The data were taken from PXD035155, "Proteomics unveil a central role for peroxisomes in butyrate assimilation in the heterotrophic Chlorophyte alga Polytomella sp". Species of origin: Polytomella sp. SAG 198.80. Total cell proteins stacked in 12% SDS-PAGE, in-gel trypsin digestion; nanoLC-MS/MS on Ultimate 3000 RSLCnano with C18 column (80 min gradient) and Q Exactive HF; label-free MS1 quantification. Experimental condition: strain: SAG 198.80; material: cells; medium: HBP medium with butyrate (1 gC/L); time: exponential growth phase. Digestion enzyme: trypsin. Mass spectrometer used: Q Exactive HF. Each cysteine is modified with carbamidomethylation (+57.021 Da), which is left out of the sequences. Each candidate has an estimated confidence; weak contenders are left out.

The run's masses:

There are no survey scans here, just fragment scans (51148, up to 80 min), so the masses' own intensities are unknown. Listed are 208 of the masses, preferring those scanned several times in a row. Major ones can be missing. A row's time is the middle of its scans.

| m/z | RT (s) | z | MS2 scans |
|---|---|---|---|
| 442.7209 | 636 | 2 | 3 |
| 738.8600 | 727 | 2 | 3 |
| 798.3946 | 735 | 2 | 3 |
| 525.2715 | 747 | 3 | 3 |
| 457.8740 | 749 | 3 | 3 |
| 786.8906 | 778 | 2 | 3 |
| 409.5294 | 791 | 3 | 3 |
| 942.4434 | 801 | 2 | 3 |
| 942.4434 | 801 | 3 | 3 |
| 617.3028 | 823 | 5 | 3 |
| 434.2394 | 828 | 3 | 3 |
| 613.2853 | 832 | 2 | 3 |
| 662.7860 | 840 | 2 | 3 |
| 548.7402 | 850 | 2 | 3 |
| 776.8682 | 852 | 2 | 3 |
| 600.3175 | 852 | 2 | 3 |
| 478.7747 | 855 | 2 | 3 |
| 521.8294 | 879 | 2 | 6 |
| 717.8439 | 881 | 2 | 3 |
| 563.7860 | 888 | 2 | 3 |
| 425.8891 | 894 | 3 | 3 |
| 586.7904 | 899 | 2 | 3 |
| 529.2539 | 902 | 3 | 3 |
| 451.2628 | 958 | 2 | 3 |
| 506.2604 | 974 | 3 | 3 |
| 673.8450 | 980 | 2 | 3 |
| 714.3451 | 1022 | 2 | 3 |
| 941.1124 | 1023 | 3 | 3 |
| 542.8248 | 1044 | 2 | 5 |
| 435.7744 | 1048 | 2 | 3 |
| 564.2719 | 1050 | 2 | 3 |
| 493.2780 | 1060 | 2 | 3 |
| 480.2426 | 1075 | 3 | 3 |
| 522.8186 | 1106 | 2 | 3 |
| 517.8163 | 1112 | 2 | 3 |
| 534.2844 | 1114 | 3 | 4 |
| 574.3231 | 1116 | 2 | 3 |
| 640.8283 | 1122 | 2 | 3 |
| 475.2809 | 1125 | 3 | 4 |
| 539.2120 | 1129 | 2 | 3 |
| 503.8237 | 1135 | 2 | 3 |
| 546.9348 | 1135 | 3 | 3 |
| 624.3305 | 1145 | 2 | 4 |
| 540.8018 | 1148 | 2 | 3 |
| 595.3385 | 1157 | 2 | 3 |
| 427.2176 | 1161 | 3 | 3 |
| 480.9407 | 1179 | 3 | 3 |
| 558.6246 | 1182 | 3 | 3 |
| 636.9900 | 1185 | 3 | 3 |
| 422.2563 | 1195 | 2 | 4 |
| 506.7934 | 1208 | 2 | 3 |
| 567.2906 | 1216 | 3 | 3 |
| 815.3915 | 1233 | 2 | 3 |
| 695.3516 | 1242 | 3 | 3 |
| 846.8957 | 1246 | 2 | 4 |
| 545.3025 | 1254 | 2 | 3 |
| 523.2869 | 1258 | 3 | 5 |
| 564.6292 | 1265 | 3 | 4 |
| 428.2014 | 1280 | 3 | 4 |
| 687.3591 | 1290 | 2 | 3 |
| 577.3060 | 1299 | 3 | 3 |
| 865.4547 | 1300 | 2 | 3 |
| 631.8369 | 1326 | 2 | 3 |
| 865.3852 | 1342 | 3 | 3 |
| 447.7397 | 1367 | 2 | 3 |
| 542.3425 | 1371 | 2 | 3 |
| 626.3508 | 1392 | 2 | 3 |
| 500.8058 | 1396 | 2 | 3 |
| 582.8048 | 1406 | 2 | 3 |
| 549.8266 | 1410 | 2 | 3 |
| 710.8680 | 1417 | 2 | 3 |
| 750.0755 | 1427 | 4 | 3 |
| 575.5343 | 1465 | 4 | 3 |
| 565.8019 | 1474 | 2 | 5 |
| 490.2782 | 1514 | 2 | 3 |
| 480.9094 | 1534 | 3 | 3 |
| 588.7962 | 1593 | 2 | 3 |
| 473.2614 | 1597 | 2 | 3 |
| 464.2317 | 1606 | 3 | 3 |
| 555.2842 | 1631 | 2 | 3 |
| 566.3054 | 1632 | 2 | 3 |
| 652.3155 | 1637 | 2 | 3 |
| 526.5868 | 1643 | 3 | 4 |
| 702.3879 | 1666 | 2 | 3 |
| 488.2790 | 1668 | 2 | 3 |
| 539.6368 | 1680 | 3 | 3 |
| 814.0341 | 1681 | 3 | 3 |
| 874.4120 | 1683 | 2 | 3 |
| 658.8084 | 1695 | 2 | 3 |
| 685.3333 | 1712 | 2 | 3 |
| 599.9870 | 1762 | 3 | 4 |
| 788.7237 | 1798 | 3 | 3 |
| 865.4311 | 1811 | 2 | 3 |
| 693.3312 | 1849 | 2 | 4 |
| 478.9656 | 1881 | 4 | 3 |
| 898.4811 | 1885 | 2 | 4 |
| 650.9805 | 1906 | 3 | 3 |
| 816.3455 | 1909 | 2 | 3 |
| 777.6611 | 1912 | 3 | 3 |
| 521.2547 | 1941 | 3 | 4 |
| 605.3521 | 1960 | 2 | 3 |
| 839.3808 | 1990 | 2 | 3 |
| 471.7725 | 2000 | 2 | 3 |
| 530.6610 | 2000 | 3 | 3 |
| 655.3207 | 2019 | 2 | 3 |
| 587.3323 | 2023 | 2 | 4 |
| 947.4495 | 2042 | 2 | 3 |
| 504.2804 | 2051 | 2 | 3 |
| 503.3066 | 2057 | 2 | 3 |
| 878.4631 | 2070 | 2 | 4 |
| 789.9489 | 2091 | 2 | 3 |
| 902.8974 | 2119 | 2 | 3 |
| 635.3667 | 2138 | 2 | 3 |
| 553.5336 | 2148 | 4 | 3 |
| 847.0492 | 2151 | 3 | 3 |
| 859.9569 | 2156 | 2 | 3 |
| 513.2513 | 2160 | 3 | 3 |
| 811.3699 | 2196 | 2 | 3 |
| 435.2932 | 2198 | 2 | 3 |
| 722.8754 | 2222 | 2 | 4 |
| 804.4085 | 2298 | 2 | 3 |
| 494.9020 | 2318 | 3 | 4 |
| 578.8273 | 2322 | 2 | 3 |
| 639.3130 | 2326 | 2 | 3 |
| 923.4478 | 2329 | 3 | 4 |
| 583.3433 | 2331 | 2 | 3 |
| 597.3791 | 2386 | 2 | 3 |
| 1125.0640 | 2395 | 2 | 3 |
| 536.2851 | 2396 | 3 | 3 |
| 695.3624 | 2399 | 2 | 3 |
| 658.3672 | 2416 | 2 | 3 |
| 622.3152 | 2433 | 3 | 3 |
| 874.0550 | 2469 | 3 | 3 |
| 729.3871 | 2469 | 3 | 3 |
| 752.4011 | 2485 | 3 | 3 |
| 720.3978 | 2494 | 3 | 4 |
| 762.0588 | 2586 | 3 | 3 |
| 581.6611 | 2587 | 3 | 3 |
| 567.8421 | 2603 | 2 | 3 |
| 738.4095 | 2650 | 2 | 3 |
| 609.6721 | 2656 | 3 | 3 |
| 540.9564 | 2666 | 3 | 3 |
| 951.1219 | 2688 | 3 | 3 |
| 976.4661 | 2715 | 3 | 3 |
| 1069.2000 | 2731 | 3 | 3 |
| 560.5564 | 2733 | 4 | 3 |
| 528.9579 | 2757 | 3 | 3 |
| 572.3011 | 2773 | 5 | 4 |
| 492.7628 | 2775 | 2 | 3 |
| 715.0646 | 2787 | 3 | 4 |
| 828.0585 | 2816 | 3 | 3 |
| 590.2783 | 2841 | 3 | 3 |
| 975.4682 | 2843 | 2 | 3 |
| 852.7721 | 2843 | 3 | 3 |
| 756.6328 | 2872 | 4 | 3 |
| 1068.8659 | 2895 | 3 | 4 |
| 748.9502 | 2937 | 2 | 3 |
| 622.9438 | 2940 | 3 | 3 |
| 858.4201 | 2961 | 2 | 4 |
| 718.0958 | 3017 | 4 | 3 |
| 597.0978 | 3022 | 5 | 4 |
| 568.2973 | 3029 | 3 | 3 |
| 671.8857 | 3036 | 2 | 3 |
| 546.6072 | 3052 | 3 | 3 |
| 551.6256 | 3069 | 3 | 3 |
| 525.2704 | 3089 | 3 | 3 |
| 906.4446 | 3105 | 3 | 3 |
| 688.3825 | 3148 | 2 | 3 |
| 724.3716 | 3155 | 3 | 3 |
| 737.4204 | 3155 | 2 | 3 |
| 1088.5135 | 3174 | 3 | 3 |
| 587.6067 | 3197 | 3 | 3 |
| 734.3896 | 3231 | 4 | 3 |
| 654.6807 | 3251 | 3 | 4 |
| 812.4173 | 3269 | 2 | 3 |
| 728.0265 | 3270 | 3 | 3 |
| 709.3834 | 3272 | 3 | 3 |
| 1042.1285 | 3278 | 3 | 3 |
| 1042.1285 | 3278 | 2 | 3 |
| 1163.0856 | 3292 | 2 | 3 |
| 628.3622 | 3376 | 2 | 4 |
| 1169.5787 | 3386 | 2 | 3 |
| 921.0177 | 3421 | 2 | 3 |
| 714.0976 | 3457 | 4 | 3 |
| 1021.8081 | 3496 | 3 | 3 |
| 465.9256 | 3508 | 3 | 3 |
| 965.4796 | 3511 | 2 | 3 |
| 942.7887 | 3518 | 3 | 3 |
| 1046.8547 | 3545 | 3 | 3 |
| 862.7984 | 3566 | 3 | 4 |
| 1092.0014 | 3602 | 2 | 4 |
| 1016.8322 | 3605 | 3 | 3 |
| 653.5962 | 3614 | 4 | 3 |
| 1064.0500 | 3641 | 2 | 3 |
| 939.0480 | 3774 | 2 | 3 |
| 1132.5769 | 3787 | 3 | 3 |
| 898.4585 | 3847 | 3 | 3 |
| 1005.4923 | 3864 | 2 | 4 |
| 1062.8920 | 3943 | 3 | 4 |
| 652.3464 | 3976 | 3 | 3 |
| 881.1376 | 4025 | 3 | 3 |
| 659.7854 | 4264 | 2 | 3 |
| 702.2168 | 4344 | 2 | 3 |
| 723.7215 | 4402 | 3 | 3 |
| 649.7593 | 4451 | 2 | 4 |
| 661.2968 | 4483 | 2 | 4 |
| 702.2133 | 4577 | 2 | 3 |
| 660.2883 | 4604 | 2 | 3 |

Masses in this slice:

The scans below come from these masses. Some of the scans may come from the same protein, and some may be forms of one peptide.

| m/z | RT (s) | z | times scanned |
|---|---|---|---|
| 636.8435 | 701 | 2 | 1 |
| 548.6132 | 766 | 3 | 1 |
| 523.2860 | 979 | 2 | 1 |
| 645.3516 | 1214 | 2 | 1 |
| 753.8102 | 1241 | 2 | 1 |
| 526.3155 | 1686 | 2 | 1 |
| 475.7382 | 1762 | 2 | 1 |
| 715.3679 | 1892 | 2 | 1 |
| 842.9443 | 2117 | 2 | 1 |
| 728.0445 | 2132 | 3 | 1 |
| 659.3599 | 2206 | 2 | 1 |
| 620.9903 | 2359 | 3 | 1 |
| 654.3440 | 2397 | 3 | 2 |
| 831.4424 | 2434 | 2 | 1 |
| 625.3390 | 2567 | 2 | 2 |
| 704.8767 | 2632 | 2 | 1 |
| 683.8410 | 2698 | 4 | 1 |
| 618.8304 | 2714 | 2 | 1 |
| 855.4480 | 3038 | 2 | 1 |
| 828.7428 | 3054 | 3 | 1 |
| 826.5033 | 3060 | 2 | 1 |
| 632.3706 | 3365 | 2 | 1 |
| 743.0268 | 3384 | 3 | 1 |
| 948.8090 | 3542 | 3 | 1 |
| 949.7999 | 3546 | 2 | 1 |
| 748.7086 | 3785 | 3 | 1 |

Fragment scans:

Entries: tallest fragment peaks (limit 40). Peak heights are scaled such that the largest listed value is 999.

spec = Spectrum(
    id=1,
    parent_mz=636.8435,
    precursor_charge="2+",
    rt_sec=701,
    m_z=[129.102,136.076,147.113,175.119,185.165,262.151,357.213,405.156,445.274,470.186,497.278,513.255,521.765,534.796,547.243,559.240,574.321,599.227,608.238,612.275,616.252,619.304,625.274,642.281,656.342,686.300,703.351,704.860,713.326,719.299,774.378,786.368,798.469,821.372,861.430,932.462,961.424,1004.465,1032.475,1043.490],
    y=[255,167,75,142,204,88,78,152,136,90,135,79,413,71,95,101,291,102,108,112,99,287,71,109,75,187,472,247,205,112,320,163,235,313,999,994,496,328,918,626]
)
Interpreted peaks: 147.113 y1+; 445.274 y4+; 574.321 y5+; 703.351 y6+; 861.430 y8+; 932.462 y9+; 129.102 y1-H2O+; 357.213 y3-NH3+; 1043.490 y10-NH3+; 521.765 y10-H2O++; 185.165 a2+
Candidate: LVQASAEEAQVK
P(correct): 99%
Protein: Uncharacterized protein (PPAR00522_LOCUS6785, A0A7S0UZK1, Polytomella parva)

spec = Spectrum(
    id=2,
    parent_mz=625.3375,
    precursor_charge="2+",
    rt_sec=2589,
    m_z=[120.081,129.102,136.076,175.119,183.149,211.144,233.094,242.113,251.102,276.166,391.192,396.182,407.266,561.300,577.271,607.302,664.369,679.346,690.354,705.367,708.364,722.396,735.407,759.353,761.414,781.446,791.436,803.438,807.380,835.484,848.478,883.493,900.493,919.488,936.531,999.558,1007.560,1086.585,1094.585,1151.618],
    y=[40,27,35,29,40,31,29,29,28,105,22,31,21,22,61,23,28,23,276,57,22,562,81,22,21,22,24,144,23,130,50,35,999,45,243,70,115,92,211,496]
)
Interpreted peaks: 175.119 y1+; 276.166 y2+; 391.192 y3+; 577.271 y4+; 690.354 y5+; 803.438 y6+; 900.493 y7+; 999.558 y8+; 1086.585 y9+; 251.102 b2+; 233.094 b2-H2O+; 183.149 int. PI-CO; 211.144 int. PI; 136.076 Imm-Y
Candidate: YSVPILWDTR
P(correct): 90%
Protein: GST C-terminal domain-containing protein (PPAR00522_LOCUS15399, A0A7S0VA80, Polytomella parva)

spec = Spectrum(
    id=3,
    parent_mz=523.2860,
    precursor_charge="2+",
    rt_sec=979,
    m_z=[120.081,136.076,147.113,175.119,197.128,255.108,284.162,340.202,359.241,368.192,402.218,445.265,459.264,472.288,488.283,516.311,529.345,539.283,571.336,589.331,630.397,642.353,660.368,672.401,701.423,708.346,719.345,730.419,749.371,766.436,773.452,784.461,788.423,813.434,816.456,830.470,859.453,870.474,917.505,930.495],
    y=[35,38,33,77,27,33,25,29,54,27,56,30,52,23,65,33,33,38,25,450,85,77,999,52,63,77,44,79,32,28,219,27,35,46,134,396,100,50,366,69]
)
Interpreted peaks: 175.119 y1+; 359.241 y3+; 488.283 y4+; 589.331 y5+; 660.368 y6+; 773.452 y7+; 830.470 y8+; 917.505 y9+; 642.353 y6-H2O+; 255.108 b4-H2O+; 368.192 b5-H2O+
Candidate: GASGLATEALR
P(correct): 99%
Protein: acetyl-CoA carboxytransferase (PPAR00522_LOCUS15319, A0A7S0YKQ0, Polytomella parva)

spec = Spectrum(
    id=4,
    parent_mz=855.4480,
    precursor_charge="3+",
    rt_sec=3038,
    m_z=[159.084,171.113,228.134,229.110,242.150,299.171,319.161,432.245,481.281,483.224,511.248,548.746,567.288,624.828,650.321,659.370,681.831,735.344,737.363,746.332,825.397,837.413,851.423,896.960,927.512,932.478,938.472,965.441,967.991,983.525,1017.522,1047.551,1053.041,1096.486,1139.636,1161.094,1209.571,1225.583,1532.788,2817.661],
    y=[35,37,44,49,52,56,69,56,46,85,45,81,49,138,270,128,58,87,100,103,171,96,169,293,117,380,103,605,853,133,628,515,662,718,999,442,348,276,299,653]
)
Interpreted peaks: 896.960 y15++; 932.478 y16++; 967.991 y17++; 1017.522 y18++; 1053.041 y19++; 1161.094 y21++; 171.113 b2+; 242.150 b3+; 511.248 b6-H2O+; 299.171 int. IAN
Candidate: VAASEAVAASEAIANAYRPPWYVR via the M+2 peak
P(correct): 90%
Protein: AB hydrolase-1 domain-containing protein (PPAR00522_LOCUS17163, A0A7S0VE12, Polytomella parva)

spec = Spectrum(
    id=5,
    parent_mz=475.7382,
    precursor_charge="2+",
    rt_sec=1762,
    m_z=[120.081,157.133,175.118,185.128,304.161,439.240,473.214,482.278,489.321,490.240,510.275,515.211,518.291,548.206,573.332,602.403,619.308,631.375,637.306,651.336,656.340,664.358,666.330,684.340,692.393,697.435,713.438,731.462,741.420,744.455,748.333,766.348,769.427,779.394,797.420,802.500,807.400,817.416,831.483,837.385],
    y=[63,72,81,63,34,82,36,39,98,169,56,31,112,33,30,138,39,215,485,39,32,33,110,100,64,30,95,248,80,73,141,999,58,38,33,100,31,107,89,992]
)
Interpreted peaks: 175.118 y1+; 304.161 y2+; 490.240 y3+; 637.306 y4+; 766.348 y5+; 837.385 y6+; 185.128 b2+; 473.214 y3-NH3+; 748.333 y5-H2O+; 157.133 a2+; 120.081 Imm-F
Candidate: LAEFWER
P(correct): 99%
Protein: Large ribosomal subunit protein uL4m (PPAR00522_LOCUS1168, A0A7S0UN74, Polytomella parva)
Probably co-isolated: RAPNASSILETLR, 3+, precursor 476.60. Ions: 439.240 b4+; 510.275 b5+; 518.291 y4+; 631.375 y5+; 684.340 b7+; 744.455 y6+; 797.420 b8+

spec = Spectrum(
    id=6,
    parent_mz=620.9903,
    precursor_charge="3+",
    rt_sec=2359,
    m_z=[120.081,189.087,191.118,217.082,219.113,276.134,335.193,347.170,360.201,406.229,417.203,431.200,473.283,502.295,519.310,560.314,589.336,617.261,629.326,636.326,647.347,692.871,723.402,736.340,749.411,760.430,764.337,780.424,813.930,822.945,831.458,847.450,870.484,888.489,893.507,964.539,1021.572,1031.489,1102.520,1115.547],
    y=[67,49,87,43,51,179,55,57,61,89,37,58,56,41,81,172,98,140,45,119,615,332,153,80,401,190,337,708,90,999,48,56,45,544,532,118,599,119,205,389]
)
Interpreted peaks: 502.295 y4+; 1115.547 y9+; 636.326 y10++; 692.871 y11++; 749.411 y12++; 822.945 y13++; 217.082 b2+; 189.087 a2+; 120.081 Imm-F
Candidate: SEFLLRPENWSVVER
P(correct): 99%
Protein: Adenosine kinase (PPAR00522_LOCUS11291, A0A7S0YGI6, Polytomella parva)
Probably co-isolated: STHYQFPIGAISSIANR, 3+, precursor 621.32. Ions: 360.201 y3+; 473.283 y4+; 560.314 y5+; 647.347 y6+; 760.430 y7+; 764.337 b6+; 888.489 y9+; 1031.489 b9+

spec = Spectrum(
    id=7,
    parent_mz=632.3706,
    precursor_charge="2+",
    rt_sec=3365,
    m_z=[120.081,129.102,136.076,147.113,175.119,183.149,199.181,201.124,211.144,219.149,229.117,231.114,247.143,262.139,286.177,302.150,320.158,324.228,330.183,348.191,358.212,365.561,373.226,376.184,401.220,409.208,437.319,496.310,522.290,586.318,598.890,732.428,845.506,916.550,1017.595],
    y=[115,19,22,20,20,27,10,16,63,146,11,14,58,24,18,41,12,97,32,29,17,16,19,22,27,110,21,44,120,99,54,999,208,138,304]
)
Interpreted peaks: 147.113 y1+; 262.139 y2+; 409.208 y3+; 522.290 y4+; 732.428 y6+; 845.506 y7+; 916.550 y8+; 1017.595 y9+; 247.143 b2+; 348.191 b3+; 129.102 y1-H2O+; 330.183 b3-H2O+; 401.220 b4-H2O+; 219.149 a2+; 183.149 int. LP-CO; 211.144 int. LP; 286.177 int. TAL; 302.150 int. FTA-H2O; 320.158 int. FTA; 324.228 int. LPL; 376.184 int. LFD; 586.318 int. PLLFD; 120.081 Imm-F
Candidate: VFTALPLLFDK
P(correct): 99%
Protein: Uncharacterized protein (PPAR00522_LOCUS15378, A0A7S0VFG5, Polytomella parva)

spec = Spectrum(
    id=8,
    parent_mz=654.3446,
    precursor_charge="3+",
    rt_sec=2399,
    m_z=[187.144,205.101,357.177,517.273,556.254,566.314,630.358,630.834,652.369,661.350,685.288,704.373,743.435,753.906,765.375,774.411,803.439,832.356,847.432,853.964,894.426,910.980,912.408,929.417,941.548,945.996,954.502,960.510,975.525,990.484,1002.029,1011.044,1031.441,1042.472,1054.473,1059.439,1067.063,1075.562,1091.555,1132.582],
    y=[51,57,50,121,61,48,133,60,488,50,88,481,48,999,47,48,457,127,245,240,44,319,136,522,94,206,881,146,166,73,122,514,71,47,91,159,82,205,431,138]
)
Interpreted peaks: 517.273 y5+; 630.358 y6+; 743.435 y7+; 941.548 y9+
Candidate: VVVFTQGCEPTLIAVN[Deamidated]GR
P(correct): 55%
Other contenders: another sequence or form 45%
Protein: Adenosine kinase (PPAR00522_LOCUS11291, A0A7S0YGI6, Polytomella parva), if the peptide is right

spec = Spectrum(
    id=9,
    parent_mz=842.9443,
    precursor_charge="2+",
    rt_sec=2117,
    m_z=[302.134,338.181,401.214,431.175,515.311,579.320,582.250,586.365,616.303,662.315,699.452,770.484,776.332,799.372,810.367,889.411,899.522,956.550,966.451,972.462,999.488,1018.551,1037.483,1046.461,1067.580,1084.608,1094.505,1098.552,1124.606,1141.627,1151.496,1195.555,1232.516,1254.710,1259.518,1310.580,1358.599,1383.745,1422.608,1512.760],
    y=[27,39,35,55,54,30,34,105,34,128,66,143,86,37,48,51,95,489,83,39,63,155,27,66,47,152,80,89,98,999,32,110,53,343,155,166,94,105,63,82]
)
Interpreted peaks: 586.365 y5+; 699.452 y6+; 770.484 y7+; 899.522 y8+; 956.550 y9+; 1084.608 y10+; 1141.627 y11+; 1254.710 y12+; 1383.745 y13+; 302.134 b3+; 431.175 b4+; 1067.580 y10-NH3+; 1124.606 y11-NH3+
Candidate: TAEELGQGEAIALNLR
P(correct): 99%
Protein: acetyl-CoA carboxytransferase (PPAR00522_LOCUS15319, A0A7S0YKQ0, Polytomella parva)

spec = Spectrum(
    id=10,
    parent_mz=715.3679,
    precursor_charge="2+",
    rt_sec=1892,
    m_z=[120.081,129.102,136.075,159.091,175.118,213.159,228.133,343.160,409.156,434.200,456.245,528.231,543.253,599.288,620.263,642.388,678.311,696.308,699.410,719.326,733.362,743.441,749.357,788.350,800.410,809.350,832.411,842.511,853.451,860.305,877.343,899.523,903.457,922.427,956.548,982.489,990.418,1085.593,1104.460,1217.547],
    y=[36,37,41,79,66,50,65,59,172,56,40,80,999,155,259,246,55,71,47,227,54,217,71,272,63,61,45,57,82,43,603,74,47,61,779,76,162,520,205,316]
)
Interpreted peaks: 175.118 y1+; 642.388 y6+; 743.441 y7+; 842.511 y8+; 899.523 y9+; 956.548 y10+; 1085.593 y11+; 788.350 b8+; 343.160 int. EGGV; 159.091 Imm-W
Candidate: SAWEGGVTPGSIIR
P(correct): 90%
Protein: AB hydrolase-1 domain-containing protein (PPAR00522_LOCUS17163, A0A7S0VE12, Polytomella parva)

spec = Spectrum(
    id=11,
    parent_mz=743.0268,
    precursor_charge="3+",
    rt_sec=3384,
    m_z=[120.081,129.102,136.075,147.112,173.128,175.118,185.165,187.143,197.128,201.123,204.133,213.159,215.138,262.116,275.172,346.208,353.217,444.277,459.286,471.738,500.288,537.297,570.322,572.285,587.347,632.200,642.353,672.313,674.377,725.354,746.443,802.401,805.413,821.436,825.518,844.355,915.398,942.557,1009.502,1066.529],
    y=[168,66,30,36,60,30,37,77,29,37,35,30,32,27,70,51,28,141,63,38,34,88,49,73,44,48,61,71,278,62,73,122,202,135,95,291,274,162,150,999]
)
Interpreted peaks: 147.112 y1+; 204.133 y2+; 275.172 y3+; 346.208 y4+; 459.286 y5+; 587.347 y6+; 674.377 y7+; 805.413 y8+; 1009.502 y10+; 1066.529 y11+; 213.159 b2+; 672.313 b7+; 844.355 b9+; 915.398 b10+; 129.102 y1-H2O+; 570.322 y6-NH3+; 185.165 a2+; 262.116 int. GGF; 120.081 Imm-F
Candidate: LVDTN[Deamidated]GAGDAFVGGFMSQLAAGK
P(correct): 90%
Protein: Adenosine kinase (PPAR00522_LOCUS11291, A0A7S0YGI6, Polytomella parva)

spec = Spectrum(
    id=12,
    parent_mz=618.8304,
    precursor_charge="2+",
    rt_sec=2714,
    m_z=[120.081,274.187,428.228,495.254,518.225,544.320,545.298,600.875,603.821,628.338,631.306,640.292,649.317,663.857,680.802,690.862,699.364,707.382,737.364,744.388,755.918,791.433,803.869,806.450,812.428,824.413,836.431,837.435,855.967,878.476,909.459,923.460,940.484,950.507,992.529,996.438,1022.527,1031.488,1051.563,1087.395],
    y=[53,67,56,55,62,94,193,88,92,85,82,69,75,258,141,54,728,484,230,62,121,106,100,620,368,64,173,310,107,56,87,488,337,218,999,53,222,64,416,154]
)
Interpreted peaks: 544.320 y5+; 707.382 y6+; 806.450 y7+; 992.529 y8+; 545.298 y9++; 120.081 Imm-F
Candidate: FPWVYNALAR
P(correct): 99%
Protein: Exoribonuclease Xrn1 D2/D3 domain-containing protein (PPAR00522_LOCUS7826, A0A7S0UTZ0, Polytomella parva)

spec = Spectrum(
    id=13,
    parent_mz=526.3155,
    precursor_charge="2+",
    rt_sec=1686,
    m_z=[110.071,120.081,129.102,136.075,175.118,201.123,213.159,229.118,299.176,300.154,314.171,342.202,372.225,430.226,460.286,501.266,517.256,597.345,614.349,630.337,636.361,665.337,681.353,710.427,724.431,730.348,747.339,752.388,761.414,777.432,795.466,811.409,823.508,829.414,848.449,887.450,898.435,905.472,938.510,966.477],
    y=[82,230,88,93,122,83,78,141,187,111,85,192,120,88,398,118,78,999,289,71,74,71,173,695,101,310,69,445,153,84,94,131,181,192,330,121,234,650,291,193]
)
Interpreted peaks: 175.118 y1+; 460.286 y4+; 597.345 y5+; 299.176 y5++; 710.427 y6+; 823.508 y7+; 229.118 b2+; 342.202 b3+; 201.123 a2+; 110.071 Imm-H
Candidate: LDILHSVVR
P(correct): 99%
Protein: Large ribosomal subunit protein uL4m (PPAR00522_LOCUS1168, A0A7S0UN74, Polytomella parva)

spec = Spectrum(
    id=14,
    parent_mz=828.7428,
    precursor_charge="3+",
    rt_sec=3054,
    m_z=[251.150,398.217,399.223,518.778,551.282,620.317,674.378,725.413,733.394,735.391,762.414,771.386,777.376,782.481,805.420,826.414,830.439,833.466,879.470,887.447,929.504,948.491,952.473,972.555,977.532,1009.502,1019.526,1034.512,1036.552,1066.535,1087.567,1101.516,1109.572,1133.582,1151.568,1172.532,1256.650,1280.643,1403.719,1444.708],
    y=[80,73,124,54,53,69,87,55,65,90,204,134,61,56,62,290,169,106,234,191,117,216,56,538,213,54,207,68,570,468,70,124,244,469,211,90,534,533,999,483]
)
Relative to scan 11, the neutral mass is about 257.15 Da heavier. Recurring here: that scan's y7+, y8+, y10+ and y11+. Moved by the same mass: that scan's b9+ to 1101.516 (b11+ here), b10+ to 1172.532 (b12+ here).
Interpreted peaks: 674.378 y7+; 805.420 y8+; 952.473 y9+; 1009.502 y10+; 1066.535 y11+; 1101.516 b11+; 1172.532 b12+
Candidate: EKLVDTN[Deamidated]GAGDAFVGGFMSQLAAGK
P(correct): 75%
Other contenders: another sequence or form 25%
Protein: Adenosine kinase (PPAR00522_LOCUS11291, A0A7S0YGI6, Polytomella parva), if the peptide is right

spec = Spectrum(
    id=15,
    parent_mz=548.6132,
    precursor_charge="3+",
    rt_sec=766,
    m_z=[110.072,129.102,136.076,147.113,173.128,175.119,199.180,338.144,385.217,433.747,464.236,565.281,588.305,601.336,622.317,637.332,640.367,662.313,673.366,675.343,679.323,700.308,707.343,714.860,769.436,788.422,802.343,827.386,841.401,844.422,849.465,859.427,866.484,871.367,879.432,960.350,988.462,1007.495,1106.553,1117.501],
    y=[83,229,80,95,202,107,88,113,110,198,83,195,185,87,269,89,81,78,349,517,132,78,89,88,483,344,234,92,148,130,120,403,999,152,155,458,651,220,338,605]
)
Interpreted peaks: 147.113 y1+; 464.236 y4+; 565.281 y5+; 679.323 y6+; 879.432 y8+; 1007.495 y9+; 1106.553 y10+; 622.317 y11++; 637.332 b6+; 129.102 y1-H2O+; 173.128 a2+; 338.144 int. EAH; 110.072 Imm-H
Candidate: SLEAHVQSLNTTSEK
P(correct): 99%
Protein: Uncharacterized protein (PPAR00522_LOCUS6785, A0A7S0UZK1, Polytomella parva)

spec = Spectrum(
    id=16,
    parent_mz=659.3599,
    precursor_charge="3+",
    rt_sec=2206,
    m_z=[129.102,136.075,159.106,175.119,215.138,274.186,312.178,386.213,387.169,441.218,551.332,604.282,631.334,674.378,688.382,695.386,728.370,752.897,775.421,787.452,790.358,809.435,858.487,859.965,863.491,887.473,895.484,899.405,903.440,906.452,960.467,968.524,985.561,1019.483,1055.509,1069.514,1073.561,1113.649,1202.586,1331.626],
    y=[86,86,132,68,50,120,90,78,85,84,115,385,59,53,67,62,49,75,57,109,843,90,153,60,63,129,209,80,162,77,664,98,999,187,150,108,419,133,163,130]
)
Interpreted peaks: 175.119 y1+; 674.378 y5+; 775.421 y6+; 985.561 y8+; 1113.649 y9+; 695.386 y11++; 752.897 y12++; 809.435 y13++; 859.965 y14++; 895.484 y15++; 968.524 y8-NH3+
Candidate: SVATLDFEKPLTELEKR
P(correct): 99%
Protein: acetyl-CoA carboxytransferase (PPAR00522_LOCUS15319, A0A7S0YKQ0, Polytomella parva)

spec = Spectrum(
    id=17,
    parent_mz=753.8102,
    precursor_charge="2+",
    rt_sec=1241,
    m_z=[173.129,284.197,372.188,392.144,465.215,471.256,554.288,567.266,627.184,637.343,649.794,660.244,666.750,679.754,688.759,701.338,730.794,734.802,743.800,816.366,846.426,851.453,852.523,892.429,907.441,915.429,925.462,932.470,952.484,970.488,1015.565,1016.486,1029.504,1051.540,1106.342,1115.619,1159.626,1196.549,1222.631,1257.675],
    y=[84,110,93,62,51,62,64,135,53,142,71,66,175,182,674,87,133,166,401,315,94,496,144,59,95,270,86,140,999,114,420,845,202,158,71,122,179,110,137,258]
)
Interpreted peaks: no ion series assigned
Candidate: not identified

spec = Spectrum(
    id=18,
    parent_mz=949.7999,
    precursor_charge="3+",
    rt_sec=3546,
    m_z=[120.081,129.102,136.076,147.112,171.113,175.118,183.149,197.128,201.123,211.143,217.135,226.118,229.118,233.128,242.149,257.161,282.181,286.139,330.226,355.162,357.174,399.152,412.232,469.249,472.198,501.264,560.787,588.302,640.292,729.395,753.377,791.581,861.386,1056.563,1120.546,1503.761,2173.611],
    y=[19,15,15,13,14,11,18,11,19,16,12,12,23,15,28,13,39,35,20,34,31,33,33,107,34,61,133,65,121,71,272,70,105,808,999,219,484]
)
Interpreted peaks: 147.112 y1+; 412.232 y3+; 469.249 y4+; 729.395 y6+; 1120.546 y9+; 560.787 y9++; 242.149 b3+; 357.174 b4+; 472.198 b5+; 640.292 b7+; 753.377 b8+; 129.102 y1-H2O+; 257.161 y2-H2O+; 1056.563 y9-CH4SO+; 171.113 int. GL; 183.149 int. IP-CO; 201.123 int. SI; 211.143 int. IP; 229.118 int. LD; 282.181 int. PAI; 286.139 int. GLD; 399.152 int. DDPA; 120.081 Imm-F
Candidate: AGLDDPAIVCGIGSIDGIPFM[Oxidation]FIGHQK via the M+3 peak
P(correct): 90%
Protein: acetyl-CoA carboxytransferase (PPAR00522_LOCUS15319, A0A7S0YKQ0, Polytomella parva)

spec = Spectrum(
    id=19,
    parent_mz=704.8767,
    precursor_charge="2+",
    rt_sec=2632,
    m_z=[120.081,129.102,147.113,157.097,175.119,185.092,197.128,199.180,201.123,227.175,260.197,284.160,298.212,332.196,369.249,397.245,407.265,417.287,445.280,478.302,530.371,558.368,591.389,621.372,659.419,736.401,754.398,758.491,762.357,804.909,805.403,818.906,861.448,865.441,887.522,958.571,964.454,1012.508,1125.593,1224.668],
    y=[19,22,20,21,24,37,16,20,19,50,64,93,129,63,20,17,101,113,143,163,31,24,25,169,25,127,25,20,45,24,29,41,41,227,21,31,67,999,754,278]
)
Interpreted peaks: no ion series assigned
Candidate: unassigned

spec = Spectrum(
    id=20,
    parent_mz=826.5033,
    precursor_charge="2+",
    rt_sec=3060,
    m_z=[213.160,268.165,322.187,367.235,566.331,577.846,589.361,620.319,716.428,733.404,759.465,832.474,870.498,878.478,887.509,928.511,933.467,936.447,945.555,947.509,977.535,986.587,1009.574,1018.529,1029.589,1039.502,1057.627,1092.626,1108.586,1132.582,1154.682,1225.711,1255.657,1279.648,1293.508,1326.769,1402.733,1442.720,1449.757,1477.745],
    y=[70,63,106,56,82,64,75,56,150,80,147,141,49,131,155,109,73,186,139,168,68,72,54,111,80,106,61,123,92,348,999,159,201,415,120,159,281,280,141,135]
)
Interpreted peaks: 589.361 y5+; 759.465 y7+; 887.509 y8+; 986.587 y9+; 1057.627 y10+; 1154.682 y11+; 577.846 y11++; 1225.711 y12+; 1326.769 y13+; 213.160 b2+; 870.498 y8-NH3+; 268.165 int. PAV; 566.331 int. PAVQGI
Candidate: LVLTAPAVQGIVTELK
P(correct): 99%
Protein: Large ribosomal subunit protein uL4m (PPAR00522_LOCUS1168, A0A7S0UN74, Polytomella parva)

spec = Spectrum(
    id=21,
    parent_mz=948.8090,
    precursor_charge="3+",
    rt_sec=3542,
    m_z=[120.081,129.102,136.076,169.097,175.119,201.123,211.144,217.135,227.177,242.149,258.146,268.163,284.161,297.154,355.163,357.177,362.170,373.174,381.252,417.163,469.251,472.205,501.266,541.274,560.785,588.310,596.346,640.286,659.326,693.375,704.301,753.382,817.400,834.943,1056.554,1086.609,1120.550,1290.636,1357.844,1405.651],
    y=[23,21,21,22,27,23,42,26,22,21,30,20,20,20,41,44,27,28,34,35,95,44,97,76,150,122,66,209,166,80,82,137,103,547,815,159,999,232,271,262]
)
Interpreted peaks: 469.251 y4+; 1120.550 y9+; 560.785 y9++; 242.149 b3+; 357.177 b4+; 472.205 b5+; 640.286 b7+; 753.382 b8+; 129.102 y1-H2O+; 258.146 y2-NH3+; 268.163 int. GIP; 373.174 int. GSID; 381.252 int. PAIV; 120.081 Imm-F
Candidate: AGLDDPAIVCGIGSIDGIPFM[Oxidation]FIGHQK
P(correct): 90%
Protein: acetyl-CoA carboxytransferase (PPAR00522_LOCUS15319, A0A7S0YKQ0, Polytomella parva)

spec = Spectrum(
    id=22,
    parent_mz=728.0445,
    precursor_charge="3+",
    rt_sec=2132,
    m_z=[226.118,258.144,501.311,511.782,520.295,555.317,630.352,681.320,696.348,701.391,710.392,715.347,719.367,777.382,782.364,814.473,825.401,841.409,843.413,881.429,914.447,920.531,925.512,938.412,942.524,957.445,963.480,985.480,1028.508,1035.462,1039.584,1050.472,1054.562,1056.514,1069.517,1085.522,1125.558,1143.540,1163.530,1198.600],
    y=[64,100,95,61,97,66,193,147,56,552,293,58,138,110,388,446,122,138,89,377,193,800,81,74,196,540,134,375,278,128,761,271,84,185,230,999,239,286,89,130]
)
Interpreted peaks: 501.311 y4+; 630.352 y5+; 701.391 y6+; 814.473 y7+; 942.524 y8+; 1039.584 y9+; 520.295 y9++; 957.445 b9+; 1056.514 b10+; 1143.540 b11+; 841.409 b16++; 925.512 y8-NH3+; 511.782 y9-NH3++; 825.401 b8-NH3+; 226.118 int. PQ
Candidate: KIAEEN[Deamidated]GVDVSPQIAELVNR
P(correct): 80%
Other contenders: another sequence or form 20%
Protein: acetyl-CoA carboxytransferase (PPAR00522_LOCUS15319, A0A7S0YKQ0, Polytomella parva), if the peptide is right

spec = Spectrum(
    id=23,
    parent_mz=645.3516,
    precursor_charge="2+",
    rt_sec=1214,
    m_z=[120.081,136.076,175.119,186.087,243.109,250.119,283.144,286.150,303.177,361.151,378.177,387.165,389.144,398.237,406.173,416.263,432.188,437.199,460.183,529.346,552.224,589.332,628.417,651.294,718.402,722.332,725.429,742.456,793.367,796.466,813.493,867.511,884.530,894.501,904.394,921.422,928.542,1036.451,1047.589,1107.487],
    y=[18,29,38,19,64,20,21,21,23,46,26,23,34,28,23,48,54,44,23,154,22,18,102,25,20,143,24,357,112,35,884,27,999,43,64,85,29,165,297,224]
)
Interpreted peaks: 175.119 y1+; 303.177 y2+; 416.263 y3+; 529.346 y4+; 628.417 y5+; 742.456 y6+; 813.493 y7+; 884.530 y8+; 1047.589 y9+; 243.109 b3+; 406.173 b4+; 286.150 y2-NH3+; 725.429 y6-NH3+; 796.466 y7-NH3+; 867.511 y8-NH3+; 389.144 b4-NH3+; 460.183 b5-NH3+; 378.177 a4+; 186.087 int. AN; 398.237 int. ANVI; 136.076 Imm-Y
Candidate: AGNYAANVIIQR
P(correct): 99%
Protein: Adenosine kinase (PPAR00522_LOCUS11291, A0A7S0YGI6, Polytomella parva)

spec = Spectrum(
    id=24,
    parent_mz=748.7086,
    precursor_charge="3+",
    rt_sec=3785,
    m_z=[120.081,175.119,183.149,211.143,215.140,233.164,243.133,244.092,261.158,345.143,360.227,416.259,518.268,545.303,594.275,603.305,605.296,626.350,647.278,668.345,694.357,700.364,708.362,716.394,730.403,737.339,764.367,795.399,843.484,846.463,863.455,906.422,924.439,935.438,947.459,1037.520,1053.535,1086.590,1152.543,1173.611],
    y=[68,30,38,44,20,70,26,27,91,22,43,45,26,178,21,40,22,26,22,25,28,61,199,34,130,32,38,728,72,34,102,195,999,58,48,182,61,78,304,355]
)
Interpreted peaks: 175.119 y1+; 416.259 y3+; 545.303 y4+; 708.362 y5+; 795.399 y6+; 924.439 y7+; 1037.520 y8+; 1152.543 y9+; 261.158 b2+; 360.227 b3+; 716.394 b6+; 863.455 b7+; 906.422 y7-H2O+; 233.164 a2+; 215.140 int. LE-CO; 243.133 int. LE; 244.092 int. EN; 120.081 Imm-F
Candidate: LFVLENFTQDIESYEQLR
P(correct): 99%
Protein: Large ribosomal subunit protein uL4m (PPAR00522_LOCUS1168, A0A7S0UN74, Polytomella parva)

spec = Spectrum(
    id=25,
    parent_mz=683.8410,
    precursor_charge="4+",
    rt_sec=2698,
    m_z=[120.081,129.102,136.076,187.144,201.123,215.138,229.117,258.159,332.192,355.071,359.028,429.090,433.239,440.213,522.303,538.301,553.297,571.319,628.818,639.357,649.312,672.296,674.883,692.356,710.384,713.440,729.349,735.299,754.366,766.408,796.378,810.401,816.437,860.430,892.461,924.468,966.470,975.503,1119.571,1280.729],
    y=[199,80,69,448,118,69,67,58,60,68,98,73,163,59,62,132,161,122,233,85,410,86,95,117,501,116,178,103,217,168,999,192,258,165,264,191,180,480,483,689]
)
Interpreted peaks: 1119.571 y9+; 628.818 y10++; 810.401 y13++; 924.468 y15++; 754.366 y19+++; 672.296 b6+; 129.102 y1-H2O+; 258.159 a2+; 136.076 Imm-Y
Candidate: WVEGAENVEVISYHDLTVYHMLK
P(correct): 80%
Other contenders: another sequence or form 20%
Protein: Large ribosomal subunit protein uL4m (PPAR00522_LOCUS1168, A0A7S0UN74, Polytomella parva), if the peptide is right

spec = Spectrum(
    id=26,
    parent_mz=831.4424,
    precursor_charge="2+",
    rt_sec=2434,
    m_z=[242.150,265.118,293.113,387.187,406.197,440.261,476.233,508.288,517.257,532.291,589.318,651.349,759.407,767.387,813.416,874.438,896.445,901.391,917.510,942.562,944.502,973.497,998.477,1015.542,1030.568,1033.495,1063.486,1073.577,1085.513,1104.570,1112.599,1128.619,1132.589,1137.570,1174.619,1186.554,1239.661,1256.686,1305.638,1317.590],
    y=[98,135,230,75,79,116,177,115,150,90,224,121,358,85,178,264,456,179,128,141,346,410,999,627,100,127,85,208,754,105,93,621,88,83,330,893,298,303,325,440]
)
Interpreted peaks: 476.233 y4+; 589.318 y5+; 944.502 y8+; 1015.542 y9+; 1128.619 y10+; 1256.686 y11+; 293.113 b2+; 406.197 b3+; 387.187 y3-H2O+; 1239.661 b11-H2O+; 265.118 a2+
Candidate: YEIQLANQILAEEK
P(correct): 99%
Protein: Adenosine kinase (PPAR00522_LOCUS11291, A0A7S0YGI6, Polytomella parva)
Probably co-isolated: AAVSM[Oxidation]TSPFMDAYVR, 2+, precursor 831.39. Ions: 242.150 b3+; 508.288 y4+; 998.477 y8+; 1085.513 y9+; 1186.554 y10+

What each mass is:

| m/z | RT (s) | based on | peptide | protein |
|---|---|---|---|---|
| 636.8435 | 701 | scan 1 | LVQASAEEAQVK | Uncharacterized protein (A0A7S0UZK1) |
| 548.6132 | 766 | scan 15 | SLEAHVQSLNTTSEK | Uncharacterized protein (A0A7S0UZK1) |
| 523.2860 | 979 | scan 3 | GASGLATEALR | acetyl-CoA carboxytransferase (A0A7S0YKQ0) |
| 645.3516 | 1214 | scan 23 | AGNYAANVIIQR | Adenosine kinase (A0A7S0YGI6) |
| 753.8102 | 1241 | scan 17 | unlabelled | - |
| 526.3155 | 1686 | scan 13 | LDILHSVVR | Large ribosomal subunit protein uL4m (A0A7S0UN74) |
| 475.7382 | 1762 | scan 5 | LAEFWER | Large ribosomal subunit protein uL4m (A0A7S0UN74) |
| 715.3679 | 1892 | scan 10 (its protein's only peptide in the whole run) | SAWEGGVTPGSIIR | AB hydrolase-1 domain-containing protein (A0A7S0VE12) (rests on one peptide) |
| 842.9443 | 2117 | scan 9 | TAEELGQGEAIALNLR | acetyl-CoA carboxytransferase (A0A7S0YKQ0) |
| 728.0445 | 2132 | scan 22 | KIAEEN[Deamidated]GVDVSPQIAELVNR (uncertain) | acetyl-CoA carboxytransferase (A0A7S0YKQ0), if the peptide is right |
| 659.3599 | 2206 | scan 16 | SVATLDFEKPLTELEKR | acetyl-CoA carboxytransferase (A0A7S0YKQ0) |
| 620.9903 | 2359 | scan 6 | SEFLLRPENWSVVER | Adenosine kinase (A0A7S0YGI6) |
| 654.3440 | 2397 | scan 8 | VVVFTQGCEPTLIAVN[Deamidated]GR (uncertain) | Adenosine kinase (A0A7S0YGI6), if the peptide is right |
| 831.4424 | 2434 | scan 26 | YEIQLANQILAEEK | Adenosine kinase (A0A7S0YGI6) |
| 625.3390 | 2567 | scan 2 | YSVPILWDTR | GST C-terminal domain-containing protein (A0A7S0VA80) |
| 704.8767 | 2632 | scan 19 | unlabelled | - |
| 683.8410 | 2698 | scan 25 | WVEGAENVEVISYHDLTVYHMLK (uncertain) | Large ribosomal subunit protein uL4m (A0A7S0UN74), if the peptide is right |
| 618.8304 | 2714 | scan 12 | FPWVYNALAR | Exoribonuclease Xrn1 D2/D3 domain-containing protein (A0A7S0UTZ0) |
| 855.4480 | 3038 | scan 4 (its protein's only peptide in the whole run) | VAASEAVAASEAIANAYRPPWYVR via the M+2 peak | AB hydrolase-1 domain-containing protein (A0A7S0VE12) (rests on one peptide) |
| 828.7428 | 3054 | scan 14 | EKLVDTN[Deamidated]GAGDAFVGGFMSQLAAGK (uncertain) | Adenosine kinase (A0A7S0YGI6), if the peptide is right |
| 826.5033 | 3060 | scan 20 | LVLTAPAVQGIVTELK | Large ribosomal subunit protein uL4m (A0A7S0UN74) |
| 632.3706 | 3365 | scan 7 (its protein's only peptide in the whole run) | VFTALPLLFDK | Uncharacterized protein (A0A7S0VFG5) (rests on one peptide) |
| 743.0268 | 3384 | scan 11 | LVDTN[Deamidated]GAGDAFVGGFMSQLAAGK | Adenosine kinase (A0A7S0YGI6) |
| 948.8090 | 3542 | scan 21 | AGLDDPAIVCGIGSIDGIPFM[Oxidation]FIGHQK | acetyl-CoA carboxytransferase (A0A7S0YKQ0) |
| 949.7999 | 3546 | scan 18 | AGLDDPAIVCGIGSIDGIPFM[Oxidation]FIGHQK via the M+3 peak | acetyl-CoA carboxytransferase (A0A7S0YKQ0) |
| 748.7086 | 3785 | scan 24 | LFVLENFTQDIESYEQLR | Large ribosomal subunit protein uL4m (A0A7S0UN74) |

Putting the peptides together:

- Scans 1 and 15: 2 peptides of Uncharacterized protein (PPAR00522_LOCUS6785, A0A7S0UZK1, Polytomella parva). These scans cover residues 301-315 and 496-507 of its 740 residues.
- Scans 3, 9, 16, 18 and 21: 4 peptides of acetyl-CoA carboxytransferase (PPAR00522_LOCUS15319, A0A7S0YKQ0, Polytomella parva). These scans cover residues 82-98, 171-197, 248-263 and 319-329 of its 410 residues. Scan 22 may belong here too.
- Scans 4 and 10: 2 peptides of AB hydrolase-1 domain-containing protein (PPAR00522_LOCUS17163, A0A7S0VE12, Polytomella parva). These scans cover residues 5-28 and 362-375 of its 631 residues.
- Scans 5, 13, 20 and 24: 4 peptides of Large ribosomal subunit protein uL4m (PPAR00522_LOCUS1168, A0A7S0UN74, Polytomella parva). These scans cover residues 122-130, 215-232, 293-308 and 316-322 of its 338 residues. Scan 25 may belong here too.
- Scans 6, 11, 23 and 26: 4 peptides of Adenosine kinase (PPAR00522_LOCUS11291, A0A7S0YGI6, Polytomella parva). These scans cover residues 33-46, 147-161, 294-316 and 324-335 of its 349 residues. Scans 8 and 14 may belong here too.